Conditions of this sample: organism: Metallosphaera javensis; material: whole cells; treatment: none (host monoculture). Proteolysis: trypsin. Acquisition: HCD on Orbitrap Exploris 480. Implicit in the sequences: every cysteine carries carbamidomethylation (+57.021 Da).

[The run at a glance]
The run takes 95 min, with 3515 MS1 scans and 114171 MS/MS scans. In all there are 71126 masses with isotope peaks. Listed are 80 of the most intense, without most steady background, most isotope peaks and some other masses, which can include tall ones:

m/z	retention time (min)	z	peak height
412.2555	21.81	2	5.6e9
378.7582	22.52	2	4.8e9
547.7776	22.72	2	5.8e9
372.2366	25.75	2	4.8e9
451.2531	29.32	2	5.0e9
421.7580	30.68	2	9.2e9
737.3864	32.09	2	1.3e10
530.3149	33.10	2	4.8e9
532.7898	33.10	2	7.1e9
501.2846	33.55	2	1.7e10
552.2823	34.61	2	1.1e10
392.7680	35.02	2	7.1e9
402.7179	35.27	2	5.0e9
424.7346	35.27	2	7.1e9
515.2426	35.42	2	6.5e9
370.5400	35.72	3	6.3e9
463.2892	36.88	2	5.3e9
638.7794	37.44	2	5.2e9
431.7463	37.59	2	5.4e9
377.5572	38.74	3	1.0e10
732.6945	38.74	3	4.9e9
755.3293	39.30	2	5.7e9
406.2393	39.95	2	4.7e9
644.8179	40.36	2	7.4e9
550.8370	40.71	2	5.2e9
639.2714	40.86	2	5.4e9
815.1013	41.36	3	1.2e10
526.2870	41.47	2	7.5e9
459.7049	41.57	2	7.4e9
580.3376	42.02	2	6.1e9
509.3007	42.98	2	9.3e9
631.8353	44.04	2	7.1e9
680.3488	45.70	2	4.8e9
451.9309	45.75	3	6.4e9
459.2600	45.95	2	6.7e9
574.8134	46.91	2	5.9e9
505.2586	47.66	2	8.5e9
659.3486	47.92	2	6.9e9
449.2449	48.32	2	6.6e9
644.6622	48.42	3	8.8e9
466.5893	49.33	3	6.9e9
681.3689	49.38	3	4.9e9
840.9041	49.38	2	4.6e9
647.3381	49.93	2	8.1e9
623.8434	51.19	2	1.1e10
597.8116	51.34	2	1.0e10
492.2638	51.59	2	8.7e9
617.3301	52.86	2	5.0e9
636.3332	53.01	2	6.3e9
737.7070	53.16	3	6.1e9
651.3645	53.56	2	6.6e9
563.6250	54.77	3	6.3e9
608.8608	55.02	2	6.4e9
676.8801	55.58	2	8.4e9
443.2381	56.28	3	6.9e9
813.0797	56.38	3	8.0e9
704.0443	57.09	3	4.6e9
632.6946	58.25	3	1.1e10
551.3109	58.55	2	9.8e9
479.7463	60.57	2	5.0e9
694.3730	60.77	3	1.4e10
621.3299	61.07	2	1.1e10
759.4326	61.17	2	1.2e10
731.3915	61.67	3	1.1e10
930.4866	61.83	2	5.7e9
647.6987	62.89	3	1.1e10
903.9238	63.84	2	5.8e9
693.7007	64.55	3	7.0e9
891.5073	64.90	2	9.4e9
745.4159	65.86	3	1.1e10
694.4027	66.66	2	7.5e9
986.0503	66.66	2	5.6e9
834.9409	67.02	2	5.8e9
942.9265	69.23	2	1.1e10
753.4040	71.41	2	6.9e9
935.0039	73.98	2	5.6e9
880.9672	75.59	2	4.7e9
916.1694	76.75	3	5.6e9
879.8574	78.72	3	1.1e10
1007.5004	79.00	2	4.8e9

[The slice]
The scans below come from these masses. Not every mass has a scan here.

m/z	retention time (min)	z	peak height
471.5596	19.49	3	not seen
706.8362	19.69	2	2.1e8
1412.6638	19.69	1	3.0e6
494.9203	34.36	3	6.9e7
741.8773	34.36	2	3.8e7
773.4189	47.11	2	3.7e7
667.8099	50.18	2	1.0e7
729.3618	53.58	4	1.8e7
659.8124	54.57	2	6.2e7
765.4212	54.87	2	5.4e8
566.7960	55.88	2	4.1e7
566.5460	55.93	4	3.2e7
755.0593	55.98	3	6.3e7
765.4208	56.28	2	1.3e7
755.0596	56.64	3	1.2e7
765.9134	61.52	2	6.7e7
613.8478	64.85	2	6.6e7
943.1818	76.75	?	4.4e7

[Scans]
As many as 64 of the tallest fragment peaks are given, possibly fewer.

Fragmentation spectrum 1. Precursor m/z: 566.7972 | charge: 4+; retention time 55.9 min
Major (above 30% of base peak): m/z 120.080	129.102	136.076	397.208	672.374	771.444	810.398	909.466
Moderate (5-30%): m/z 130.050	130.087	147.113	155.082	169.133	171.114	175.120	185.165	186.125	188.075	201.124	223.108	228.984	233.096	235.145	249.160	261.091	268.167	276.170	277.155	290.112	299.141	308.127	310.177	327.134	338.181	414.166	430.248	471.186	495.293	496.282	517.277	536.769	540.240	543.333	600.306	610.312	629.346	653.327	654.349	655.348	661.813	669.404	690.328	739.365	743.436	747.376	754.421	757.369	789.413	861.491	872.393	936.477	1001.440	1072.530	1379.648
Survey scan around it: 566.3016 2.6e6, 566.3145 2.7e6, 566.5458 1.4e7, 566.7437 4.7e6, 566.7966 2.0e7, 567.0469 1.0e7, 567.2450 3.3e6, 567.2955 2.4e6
What each peak is: 147.113 (y1); 310.177 (y2); 495.293 (y4); 610.312 (y5); 739.365 (y6); 810.398 (y7); 909.466 (y8); 1072.530 (y9); 536.769 (y9²⁺); 661.813 (y11²⁺); 1379.648 (y12); 690.328 (y12²⁺); 276.170 (b2); 430.248 (b4); 543.333 (b5); 672.374 (b6); 771.444 (b7); 129.102 (y1-H2O); 130.087 (y1-NH3); 655.348 (b6-NH3); 754.421 (b7-NH3); 155.082 (internal PG); 171.114 (internal GL); 186.125 (internal GK); 268.167 (internal PGL); 290.112 (internal GSY-H2O); 299.141 (internal YY-CO); 308.127 (internal GSY); 327.134 (internal YY); 397.208 (internal PGLE); 414.166 (internal SYY); 471.186 (internal GSYY); 120.080 (immonium F); 136.076 (immonium Y)
Best candidate: KFPGLEVLGSYYVAEDGKYK picked at isotope +1
Posterior probability: 0.99

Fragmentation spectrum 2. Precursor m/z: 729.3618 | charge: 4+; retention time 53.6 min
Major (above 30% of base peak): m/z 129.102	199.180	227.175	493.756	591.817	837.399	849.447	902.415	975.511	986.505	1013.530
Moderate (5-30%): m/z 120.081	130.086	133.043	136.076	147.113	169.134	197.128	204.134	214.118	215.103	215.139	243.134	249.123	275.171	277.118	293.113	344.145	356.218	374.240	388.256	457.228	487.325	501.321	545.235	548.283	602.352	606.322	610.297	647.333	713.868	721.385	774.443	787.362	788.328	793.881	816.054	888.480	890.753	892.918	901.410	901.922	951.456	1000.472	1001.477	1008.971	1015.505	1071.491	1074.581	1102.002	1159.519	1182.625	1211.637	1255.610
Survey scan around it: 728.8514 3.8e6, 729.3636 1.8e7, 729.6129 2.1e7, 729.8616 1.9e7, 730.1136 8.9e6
What each peak is: -
Best candidate: no confident match

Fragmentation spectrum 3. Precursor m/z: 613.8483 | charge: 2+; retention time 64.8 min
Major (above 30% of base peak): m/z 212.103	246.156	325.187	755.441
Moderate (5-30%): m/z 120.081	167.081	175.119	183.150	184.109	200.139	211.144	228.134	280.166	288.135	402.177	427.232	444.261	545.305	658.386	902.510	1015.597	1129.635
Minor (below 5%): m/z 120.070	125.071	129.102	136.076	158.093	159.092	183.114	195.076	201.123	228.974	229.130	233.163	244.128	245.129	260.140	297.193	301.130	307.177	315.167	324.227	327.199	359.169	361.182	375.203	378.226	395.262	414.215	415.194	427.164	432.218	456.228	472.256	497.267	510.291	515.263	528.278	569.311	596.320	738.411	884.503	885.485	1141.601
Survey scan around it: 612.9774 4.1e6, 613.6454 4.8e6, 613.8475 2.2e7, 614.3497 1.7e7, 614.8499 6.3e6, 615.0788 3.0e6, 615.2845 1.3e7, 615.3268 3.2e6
What each peak is: 175.119 (y1); 246.156 (y2); 361.182 (y3); 432.218 (y4); 545.305 (y5); 658.386 (y6); 755.441 (y7); 378.226 (y7²⁺); 902.510 (y8); 1015.597 (y9); 1129.635 (y10); 212.103 (b2); 325.187 (b3); 472.256 (b4); 569.311 (b5); 158.093 (y1-NH3); 229.130 (y2-NH3); 414.215 (y4-H2O); 415.194 (y4-NH3); 528.278 (y5-NH3); 738.411 (y7-NH3); 884.503 (y8-H2O); 885.485 (y8-NH3); 195.076 (b2-NH3); 307.177 (b3-H2O); 184.109 (a2); 297.193 (a3); 444.261 (a4); 183.150 (internal PI-CO); 200.139 (internal NL-CO); 211.144 (internal PI); 228.134 (internal NL); 245.129 (internal FP); 324.227 (internal PIL); 375.203 (internal NLF); 395.262 (internal PILA); 510.291 (internal PILAD); 120.081 (immonium F)
Best candidate: PNLFPILADAR
Posterior probability: 0.90
Close rivals: PNIFPLLADAR [0.05]

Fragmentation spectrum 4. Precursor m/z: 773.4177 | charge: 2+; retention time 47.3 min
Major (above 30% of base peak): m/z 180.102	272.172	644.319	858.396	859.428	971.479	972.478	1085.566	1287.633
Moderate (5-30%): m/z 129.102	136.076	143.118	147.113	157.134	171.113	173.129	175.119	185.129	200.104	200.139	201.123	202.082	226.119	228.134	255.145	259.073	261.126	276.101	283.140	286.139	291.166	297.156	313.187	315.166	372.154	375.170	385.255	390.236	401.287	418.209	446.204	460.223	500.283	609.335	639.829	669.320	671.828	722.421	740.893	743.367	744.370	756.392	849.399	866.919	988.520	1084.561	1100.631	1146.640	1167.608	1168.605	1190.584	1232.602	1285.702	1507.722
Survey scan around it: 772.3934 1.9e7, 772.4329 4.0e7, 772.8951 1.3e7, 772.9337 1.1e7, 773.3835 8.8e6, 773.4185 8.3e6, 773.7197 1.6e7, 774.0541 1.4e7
What each peak is: 147.113 (y1); 291.166 (y3); 390.236 (y4); 1100.631 (y12); 1285.702 (y14); 261.126 (b2); 375.170 (b3); 446.204 (b4); 744.370 (b8); 129.102 (y1-H2O); 418.209 (a4)
Best candidate: IM[+15.9949]NAGALGAEVIVSGK
Posterior probability: 0.90
Probable second peptide in the scan: LAQM[+15.9949]ILDNEDLPR [z=2] - 175.119 (y1); 185.129 (b2); 272.172 (y2); 313.187 (b3); 385.255 (y3); 460.223 (b4); 500.283 (y4); 743.367 (y6); 858.396 (y7); 971.479 (y8); 1084.561 (y9)

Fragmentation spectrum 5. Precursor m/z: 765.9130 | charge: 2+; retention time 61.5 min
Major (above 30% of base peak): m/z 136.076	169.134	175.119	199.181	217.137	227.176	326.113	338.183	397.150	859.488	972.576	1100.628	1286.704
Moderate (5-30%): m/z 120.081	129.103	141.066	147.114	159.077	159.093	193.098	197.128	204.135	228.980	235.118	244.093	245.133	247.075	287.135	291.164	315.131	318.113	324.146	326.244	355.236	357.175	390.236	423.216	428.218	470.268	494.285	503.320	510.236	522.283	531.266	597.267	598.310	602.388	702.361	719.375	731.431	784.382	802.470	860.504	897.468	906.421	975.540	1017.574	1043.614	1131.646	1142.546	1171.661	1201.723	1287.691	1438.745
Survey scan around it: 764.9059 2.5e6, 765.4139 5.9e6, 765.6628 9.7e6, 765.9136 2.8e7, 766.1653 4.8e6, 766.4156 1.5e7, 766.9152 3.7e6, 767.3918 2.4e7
Compared with scan 4, this peptide measures about 15.01 Da lighter. Shared peaks include scan 4's y1, y3, y4 and y12.
What each peak is: 147.114 (y1); 204.135 (y2); 291.164 (y3); 390.236 (y4); 503.320 (y5); 602.388 (y6); 731.431 (y7); 802.470 (y8); 859.488 (y9); 972.576 (y10); 1043.614 (y11); 1100.628 (y12); 1171.661 (y13); 1286.704 (y14); 245.133 (b2); 129.103 (y1-H2O); 217.137 (a2); 244.093 (internal N[+0.9840]AG); 315.131 (internal N[+0.9840]AGA); 318.113 (internal MN[+0.9840]A); 357.175 (internal GAEV)
Best candidate: IMN[+0.9840]AGALGAEVIVSGK
Posterior probability: 0.99

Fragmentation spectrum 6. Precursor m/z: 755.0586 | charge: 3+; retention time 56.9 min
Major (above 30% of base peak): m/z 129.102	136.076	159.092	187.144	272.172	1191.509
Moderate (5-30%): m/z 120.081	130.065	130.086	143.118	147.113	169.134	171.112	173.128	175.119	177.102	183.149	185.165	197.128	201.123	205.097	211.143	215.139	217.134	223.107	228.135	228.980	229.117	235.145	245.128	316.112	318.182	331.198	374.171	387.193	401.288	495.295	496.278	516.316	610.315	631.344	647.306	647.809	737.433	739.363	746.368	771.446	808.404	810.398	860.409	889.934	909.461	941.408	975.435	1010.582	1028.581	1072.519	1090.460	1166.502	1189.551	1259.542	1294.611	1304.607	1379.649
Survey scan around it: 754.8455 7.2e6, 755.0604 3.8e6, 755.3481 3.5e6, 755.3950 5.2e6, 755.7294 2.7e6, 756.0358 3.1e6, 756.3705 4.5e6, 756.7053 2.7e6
What each peak is: 147.113 (y1); 495.295 (y4); 610.315 (y5); 739.363 (y6); 810.398 (y7); 909.461 (y8); 1072.519 (y9); 1379.649 (y12); 272.172 (b5²⁺); 771.446 (b7); 1028.581 (b10); 129.102 (y1-H2O); 130.086 (y1-NH3); 1304.607 (y11-H2O); 1010.582 (b10-H2O); 316.112 (internal AED); 496.278 (internal PGLEV); 120.081 (immonium F); 136.076 (immonium Y)
Best candidate: KFPGLEVLGSYYVAEDGKYK
Posterior probability: 0.99

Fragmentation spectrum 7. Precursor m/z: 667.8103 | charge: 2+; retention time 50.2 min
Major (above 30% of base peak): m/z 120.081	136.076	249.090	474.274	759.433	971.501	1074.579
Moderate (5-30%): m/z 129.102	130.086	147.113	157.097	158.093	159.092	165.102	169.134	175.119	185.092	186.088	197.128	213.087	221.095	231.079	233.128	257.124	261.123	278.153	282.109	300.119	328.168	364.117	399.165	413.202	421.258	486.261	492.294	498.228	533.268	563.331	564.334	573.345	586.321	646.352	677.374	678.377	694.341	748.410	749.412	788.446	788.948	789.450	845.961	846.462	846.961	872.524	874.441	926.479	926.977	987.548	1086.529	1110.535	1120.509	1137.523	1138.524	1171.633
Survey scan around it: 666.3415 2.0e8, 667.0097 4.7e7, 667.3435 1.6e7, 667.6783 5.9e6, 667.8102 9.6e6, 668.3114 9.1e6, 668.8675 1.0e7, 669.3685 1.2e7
What each peak is: 147.113 (y1); 278.153 (y2); 474.274 (y4); 573.345 (y5); 874.441 (y7); 971.501 (y8); 1086.529 (y9); 249.090 (b2); 364.117 (b3); 129.102 (y1-H2O); 130.086 (y1-NH3); 185.092 (b2-CH4SO); 231.079 (b2-H2O); 300.119 (b3-CH4SO); 221.095 (a2); 328.168 (internal PVM); 399.165 (internal PDW); 159.092 (immonium W)
Best candidate: M[+15.9949]TDPDWVPVMK
Posterior probability: 0.99

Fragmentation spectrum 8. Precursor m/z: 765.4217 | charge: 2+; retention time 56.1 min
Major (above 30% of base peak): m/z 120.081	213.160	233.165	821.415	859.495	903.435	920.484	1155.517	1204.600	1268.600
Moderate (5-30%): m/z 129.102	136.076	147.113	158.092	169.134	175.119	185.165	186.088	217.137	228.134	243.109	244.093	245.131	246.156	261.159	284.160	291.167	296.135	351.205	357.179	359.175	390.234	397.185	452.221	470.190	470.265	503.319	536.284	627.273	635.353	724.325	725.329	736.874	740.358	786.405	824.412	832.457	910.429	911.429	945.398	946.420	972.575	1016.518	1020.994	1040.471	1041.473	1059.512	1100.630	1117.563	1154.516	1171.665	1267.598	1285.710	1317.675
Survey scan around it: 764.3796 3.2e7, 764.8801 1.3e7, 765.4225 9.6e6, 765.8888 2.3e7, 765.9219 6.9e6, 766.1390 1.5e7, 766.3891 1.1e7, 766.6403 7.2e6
Relative to scan 5, the neutral mass is about 0.98 Da lighter. Recurring here: scan 5's y1, y3, y4, y5, y9, y10, y12 and y13. Shifted by that mass: that scan's y14 to 1285.710.
What each peak is: 147.113 (y1); 291.167 (y3); 390.234 (y4); 503.319 (y5); 859.495 (y9); 972.575 (y10); 1100.630 (y12); 1171.665 (y13); 1285.710 (y14); 245.131 (b2); 359.175 (b3); 129.102 (y1-H2O); 911.429 (b10-NH3); 217.137 (a2)
Best candidate: IMNAGALGAEVIVSGK
Posterior probability: 0.99

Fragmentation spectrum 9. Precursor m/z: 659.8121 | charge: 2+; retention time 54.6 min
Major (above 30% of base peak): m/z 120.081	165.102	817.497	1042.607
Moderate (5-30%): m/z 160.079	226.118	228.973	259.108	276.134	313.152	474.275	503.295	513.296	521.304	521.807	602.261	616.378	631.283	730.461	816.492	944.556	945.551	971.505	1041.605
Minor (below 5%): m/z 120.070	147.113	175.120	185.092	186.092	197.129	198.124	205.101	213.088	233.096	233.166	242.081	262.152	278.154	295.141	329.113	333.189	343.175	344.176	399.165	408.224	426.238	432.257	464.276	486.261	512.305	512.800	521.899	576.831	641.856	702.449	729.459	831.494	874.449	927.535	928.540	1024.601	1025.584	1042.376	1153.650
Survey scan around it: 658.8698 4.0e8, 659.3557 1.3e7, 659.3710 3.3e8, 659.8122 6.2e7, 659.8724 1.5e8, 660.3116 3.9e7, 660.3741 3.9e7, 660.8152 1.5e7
Against scan 7, this peptide measures about 16.00 Da lighter. Shared peaks include that scan's y1, y2, y4, y7 and y8. Shifted by that mass: scan 7's b2 to 233.096.
What each peak is: 147.113 (y1); 278.154 (y2); 474.275 (y4); 874.449 (y7); 971.505 (y8); 486.261 (y8²⁺); 233.096 (b2); 205.101 (a2)
Best candidate: MTDPDWVPVMK
Posterior probability: 0.90

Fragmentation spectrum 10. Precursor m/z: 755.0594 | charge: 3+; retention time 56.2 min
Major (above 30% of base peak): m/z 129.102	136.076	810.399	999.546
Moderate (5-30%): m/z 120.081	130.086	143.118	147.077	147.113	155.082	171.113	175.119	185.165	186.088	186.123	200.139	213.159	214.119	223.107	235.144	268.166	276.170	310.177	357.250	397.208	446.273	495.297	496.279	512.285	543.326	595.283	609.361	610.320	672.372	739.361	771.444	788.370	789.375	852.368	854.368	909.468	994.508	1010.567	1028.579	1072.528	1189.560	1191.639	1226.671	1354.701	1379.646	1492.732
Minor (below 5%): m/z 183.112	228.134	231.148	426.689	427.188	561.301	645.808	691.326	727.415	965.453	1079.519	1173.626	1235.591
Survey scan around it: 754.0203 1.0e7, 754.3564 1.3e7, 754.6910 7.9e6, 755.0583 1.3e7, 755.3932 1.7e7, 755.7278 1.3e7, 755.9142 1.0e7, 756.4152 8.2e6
The same precursor as scan 6. Shared peaks include scan 6's y1, y4, y5, y6, y7, y8, y9 and y12.
What each peak is: 147.113 (y1); 310.177 (y2); 495.297 (y4); 610.320 (y5); 739.361 (y6); 810.399 (y7); 909.468 (y8); 1072.528 (y9); 1235.591 (y10); 1379.646 (y12); 1492.732 (y13); 994.508 (y18²⁺); 276.170 (b2); 543.326 (b5); 672.372 (b6); 771.444 (b7); 1028.579 (b10); 1191.639 (b11); 1354.701 (b12); 129.102 (y1-H2O); 130.086 (y1-NH3); 147.077 (y2-NH3²⁺); 1010.567 (b10-H2O); 1173.626 (b11-H2O); 143.118 (internal GL-CO); 155.082 (internal PG); 171.113 (internal GL); 185.165 (internal VL-CO); 186.123 (internal GK); 213.159 (internal VL); 268.166 (internal PGL); 397.208 (internal PGLE); 496.279 (internal PGLEV); 609.361 (internal PGLEVL); 120.081 (immonium F); 136.076 (immonium Y)
Best candidate: KFPGLEVLGSYYVAEDGKYK
Posterior probability: 0.99

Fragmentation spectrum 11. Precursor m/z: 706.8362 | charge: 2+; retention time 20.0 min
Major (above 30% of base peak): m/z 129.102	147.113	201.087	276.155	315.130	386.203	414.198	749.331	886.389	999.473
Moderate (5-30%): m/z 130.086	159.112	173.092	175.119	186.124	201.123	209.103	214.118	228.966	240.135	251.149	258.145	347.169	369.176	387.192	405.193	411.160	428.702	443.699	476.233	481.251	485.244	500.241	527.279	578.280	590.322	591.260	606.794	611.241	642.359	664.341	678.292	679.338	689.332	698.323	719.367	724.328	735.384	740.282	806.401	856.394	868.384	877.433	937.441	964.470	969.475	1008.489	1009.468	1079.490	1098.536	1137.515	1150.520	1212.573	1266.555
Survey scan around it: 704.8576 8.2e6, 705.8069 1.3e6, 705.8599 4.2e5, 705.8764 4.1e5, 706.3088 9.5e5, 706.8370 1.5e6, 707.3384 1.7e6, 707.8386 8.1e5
What each peak is: 147.113 (y1); 276.155 (y2); 405.193 (y3); 476.233 (y4); 591.260 (y5); 678.292 (y6); 749.331 (y7); 886.389 (y8); 443.699 (y8²⁺); 999.473 (y9); 500.241 (y9²⁺); 1098.536 (y10); 1212.573 (y11); 606.794 (y11²⁺); 201.087 (b2); 315.130 (b3); 414.198 (b4); 527.279 (b5); 664.341 (b6); 735.384 (b7); 937.441 (b9); 1008.489 (b10); 1137.515 (b11); 1266.555 (b12); 129.102 (y1-H2O); 130.086 (y1-NH3); 258.145 (y2-H2O); 387.192 (y3-H2O); 868.384 (y8-H2O); 173.092 (a2); 386.203 (a4); 698.323 (p-NH3²⁺); 209.103 (internal HA); 214.118 (internal NV); 251.149 (internal IH); 411.160 (internal HASD)
Best candidate: AENVIHASDAEEK
Posterior probability: 0.99
Probable second peptide in the scan: KGTGHPDYIADSASEEASRK [z=3] - 186.124 (b2); 481.251 (b5); 590.322 (y5); 719.367 (y6); 806.401 (y7); 856.394 (b8); 877.433 (y8); 964.470 (y9); 969.475 (b9); 1079.490 (y10)

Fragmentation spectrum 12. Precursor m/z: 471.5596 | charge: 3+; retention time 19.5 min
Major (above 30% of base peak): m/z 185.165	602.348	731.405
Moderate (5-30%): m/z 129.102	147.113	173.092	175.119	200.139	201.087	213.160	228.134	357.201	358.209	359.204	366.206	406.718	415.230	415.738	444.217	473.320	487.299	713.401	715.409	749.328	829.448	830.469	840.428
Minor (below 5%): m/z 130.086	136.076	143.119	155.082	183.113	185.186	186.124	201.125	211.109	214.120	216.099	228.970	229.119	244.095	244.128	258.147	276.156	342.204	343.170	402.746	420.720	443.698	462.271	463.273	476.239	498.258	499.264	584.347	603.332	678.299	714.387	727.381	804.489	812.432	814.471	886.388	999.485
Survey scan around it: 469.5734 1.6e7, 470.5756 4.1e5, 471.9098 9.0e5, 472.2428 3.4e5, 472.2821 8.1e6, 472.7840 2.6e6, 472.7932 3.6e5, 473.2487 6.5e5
The same neutral mass as scan 11, in a different charge state. Shared peaks include scan 11's y1, y2, y4, y6, y7, y8, y8²⁺ and y9.
What each peak is: 147.113 (y1); 276.156 (y2); 476.239 (y4); 678.299 (y6); 749.328 (y7); 886.388 (y8); 443.698 (y8²⁺); 999.485 (y9); 201.087 (b2); 129.102 (y1-H2O); 130.086 (y1-NH3); 258.147 (y2-H2O); 173.092 (a2)
Best candidate: AENVIHASDAEEK
Posterior probability: 0.90

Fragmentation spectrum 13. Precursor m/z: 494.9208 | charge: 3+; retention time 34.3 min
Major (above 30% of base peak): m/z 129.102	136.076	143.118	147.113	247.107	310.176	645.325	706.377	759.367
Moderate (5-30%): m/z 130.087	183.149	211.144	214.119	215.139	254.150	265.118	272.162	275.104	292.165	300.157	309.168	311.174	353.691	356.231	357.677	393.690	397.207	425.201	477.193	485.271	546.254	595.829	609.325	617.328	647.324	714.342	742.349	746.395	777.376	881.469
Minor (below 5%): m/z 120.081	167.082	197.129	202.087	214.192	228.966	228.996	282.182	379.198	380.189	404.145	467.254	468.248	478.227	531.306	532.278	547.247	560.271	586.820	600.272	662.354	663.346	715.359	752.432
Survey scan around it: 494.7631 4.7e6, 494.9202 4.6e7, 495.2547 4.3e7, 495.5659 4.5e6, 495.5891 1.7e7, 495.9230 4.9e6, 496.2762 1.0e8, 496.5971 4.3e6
What each peak is: 147.113 (y1); 310.176 (y2); 425.201 (y3); 609.325 (y5); 706.377 (y6); 353.691 (y6²⁺); 467.254 (y8²⁺); 531.306 (y9²⁺); 595.829 (y10²⁺); 777.376 (b6); 129.102 (y1-H2O); 130.087 (y1-NH3); 292.165 (y2-H2O); 478.227 (y4-H2O); 586.820 (y10-H2O²⁺); 275.104 (b2-H2O); 404.145 (b3-H2O); 645.325 (b5-H2O); 759.367 (b6-H2O); 380.189 (b6-H2O²⁺); 265.118 (a2); 183.149 (internal PL-CO); 211.144 (internal PL); 282.182 (internal PLA); 300.157 (internal LAD); 356.231 (internal KIN); 397.207 (internal PLAD); 485.271 (internal EKIN); 560.271 (internal PLADY); 136.076 (immonium Y)
Best candidate: EYEKINPLADYK
Posterior probability: 0.99

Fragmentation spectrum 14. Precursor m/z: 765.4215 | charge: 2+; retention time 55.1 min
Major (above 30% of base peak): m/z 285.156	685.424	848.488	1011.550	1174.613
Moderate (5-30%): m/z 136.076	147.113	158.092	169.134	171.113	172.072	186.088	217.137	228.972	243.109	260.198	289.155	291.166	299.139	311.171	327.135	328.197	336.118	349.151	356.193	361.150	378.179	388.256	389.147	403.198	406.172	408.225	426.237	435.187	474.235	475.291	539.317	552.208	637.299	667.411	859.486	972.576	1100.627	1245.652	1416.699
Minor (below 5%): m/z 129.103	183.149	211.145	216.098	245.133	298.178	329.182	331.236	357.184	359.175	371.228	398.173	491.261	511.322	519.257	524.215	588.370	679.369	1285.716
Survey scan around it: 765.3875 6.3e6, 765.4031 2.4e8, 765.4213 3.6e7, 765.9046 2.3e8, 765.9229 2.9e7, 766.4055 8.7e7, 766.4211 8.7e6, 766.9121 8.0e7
The same precursor as scan 8. The peaks in common include scan 8's b2, b3, y1, y3, y9, y10, y12 and y14.
What each peak is: 147.113 (y1); 291.166 (y3); 859.486 (y9); 972.576 (y10); 1100.627 (y12); 1285.716 (y14); 245.133 (b2); 359.175 (b3); 129.103 (y1-H2O); 217.137 (a2)
Best candidate: IMNAGALGAEVIVSGK
Posterior probability: 0.90
Probable second peptide in the scan: IGNAYYYPLSQLK [z=2] - 171.113 (b2); 260.198 (y2); 285.156 (b3); 356.193 (b4); 388.256 (y3); 475.291 (y4); 519.257 (b5); 588.370 (y5); 685.424 (y6); 848.488 (y7); 1011.550 (y8); 1174.613 (y9); 1245.652 (y10)

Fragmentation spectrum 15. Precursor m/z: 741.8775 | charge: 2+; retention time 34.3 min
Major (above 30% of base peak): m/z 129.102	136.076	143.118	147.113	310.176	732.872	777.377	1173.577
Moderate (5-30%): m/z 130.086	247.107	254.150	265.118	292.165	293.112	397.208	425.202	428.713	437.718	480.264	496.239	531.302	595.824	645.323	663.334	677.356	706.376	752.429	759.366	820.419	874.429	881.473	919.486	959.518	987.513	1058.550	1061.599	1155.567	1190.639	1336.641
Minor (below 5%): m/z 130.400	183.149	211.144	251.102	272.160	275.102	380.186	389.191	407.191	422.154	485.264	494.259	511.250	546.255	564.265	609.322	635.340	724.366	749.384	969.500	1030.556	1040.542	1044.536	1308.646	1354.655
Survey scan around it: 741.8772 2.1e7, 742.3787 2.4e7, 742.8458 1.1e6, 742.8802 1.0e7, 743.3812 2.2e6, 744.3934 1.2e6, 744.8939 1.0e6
Same neutral mass as scan 13, at another charge and at about the same time. Shared peaks include scan 13's b6, y1, y2, y3, y5, y6, y9²⁺ and y10²⁺.
What each peak is: 147.113 (y1); 310.176 (y2); 425.202 (y3); 496.239 (y4); 609.322 (y5); 706.376 (y6); 820.419 (y7); 1061.599 (y9); 531.302 (y9²⁺); 1190.639 (y10); 595.824 (y10²⁺); 677.356 (y11²⁺); 293.112 (b2); 422.154 (b3); 663.334 (b5); 777.377 (b6); 389.191 (b6²⁺); 874.429 (b7); 437.718 (b7²⁺); 987.513 (b8); 494.259 (b8²⁺); 1058.550 (b9); 1173.577 (b10); 1336.641 (b11); 129.102 (y1-H2O); 130.086 (y1-NH3); 292.165 (y2-H2O); 407.191 (y3-H2O); 275.102 (b2-H2O); 645.323 (b5-H2O); 759.366 (b6-H2O); 380.186 (b6-H2O²⁺); 428.713 (b7-H2O²⁺); 969.500 (b8-H2O); 1040.542 (b9-H2O); 1155.567 (b10-H2O); 265.118 (a2); 635.340 (a5); 749.384 (a6); 959.518 (a8); 1030.556 (a9); 1308.646 (a11); 732.872 (p-H2O²⁺); 183.149 (internal PL-CO); 211.144 (internal PL); 397.208 (internal PLAD); 136.076 (immonium Y)
Best candidate: EYEKINPLADYK
Posterior probability: 0.99

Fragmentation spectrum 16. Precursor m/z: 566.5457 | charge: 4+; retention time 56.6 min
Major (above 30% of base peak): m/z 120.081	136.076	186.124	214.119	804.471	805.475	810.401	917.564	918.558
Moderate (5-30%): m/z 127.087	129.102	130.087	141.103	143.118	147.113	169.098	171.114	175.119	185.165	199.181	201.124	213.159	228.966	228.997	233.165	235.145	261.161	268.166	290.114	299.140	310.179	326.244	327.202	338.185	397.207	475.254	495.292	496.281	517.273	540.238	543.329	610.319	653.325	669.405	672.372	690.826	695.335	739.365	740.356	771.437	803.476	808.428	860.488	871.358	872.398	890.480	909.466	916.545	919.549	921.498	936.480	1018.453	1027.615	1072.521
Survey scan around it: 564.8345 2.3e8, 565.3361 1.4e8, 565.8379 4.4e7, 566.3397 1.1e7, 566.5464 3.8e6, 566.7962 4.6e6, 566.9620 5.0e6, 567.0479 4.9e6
Same neutral mass as scan 6, in a different charge state and at about the same time. The peaks in common include scan 6's b7, y1, y4, y5, y6, y7, y8 and y9.
What each peak is: 147.113 (y1); 310.179 (y2); 495.292 (y4); 610.319 (y5); 739.365 (y6); 810.401 (y7); 909.466 (y8); 1072.521 (y9); 543.329 (b5); 672.372 (b6); 771.437 (b7); 129.102 (y1-H2O); 130.087 (y1-NH3); 268.166 (internal PGL); 397.207 (internal PGLE); 120.081 (immonium F); 136.076 (immonium Y)
Best candidate: KFPGLEVLGSYYVAEDGKYK
Posterior probability: 0.99

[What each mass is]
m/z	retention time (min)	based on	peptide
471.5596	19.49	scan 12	AENVIHASDAEEK
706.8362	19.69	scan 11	AENVIHASDAEEK
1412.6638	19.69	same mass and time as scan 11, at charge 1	AENVIHASDAEEK
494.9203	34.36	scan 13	EYEKINPLADYK
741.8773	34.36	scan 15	EYEKINPLADYK
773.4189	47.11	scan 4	IM[+15.9949]NAGALGAEVIVSGK
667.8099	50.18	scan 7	M[+15.9949]TDPDWVPVMK
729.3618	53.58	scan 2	not assigned
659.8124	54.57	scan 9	MTDPDWVPVMK
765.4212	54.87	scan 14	IMNAGALGAEVIVSGK
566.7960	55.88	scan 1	KFPGLEVLGSYYVAEDGKYK picked at isotope +1
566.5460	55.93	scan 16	KFPGLEVLGSYYVAEDGKYK
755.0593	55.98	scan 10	KFPGLEVLGSYYVAEDGKYK
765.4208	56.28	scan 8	IMNAGALGAEVIVSGK
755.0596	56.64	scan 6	KFPGLEVLGSYYVAEDGKYK
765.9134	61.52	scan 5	IMN[+0.9840]AGALGAEVIVSGK
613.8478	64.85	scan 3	PNLFPILADAR
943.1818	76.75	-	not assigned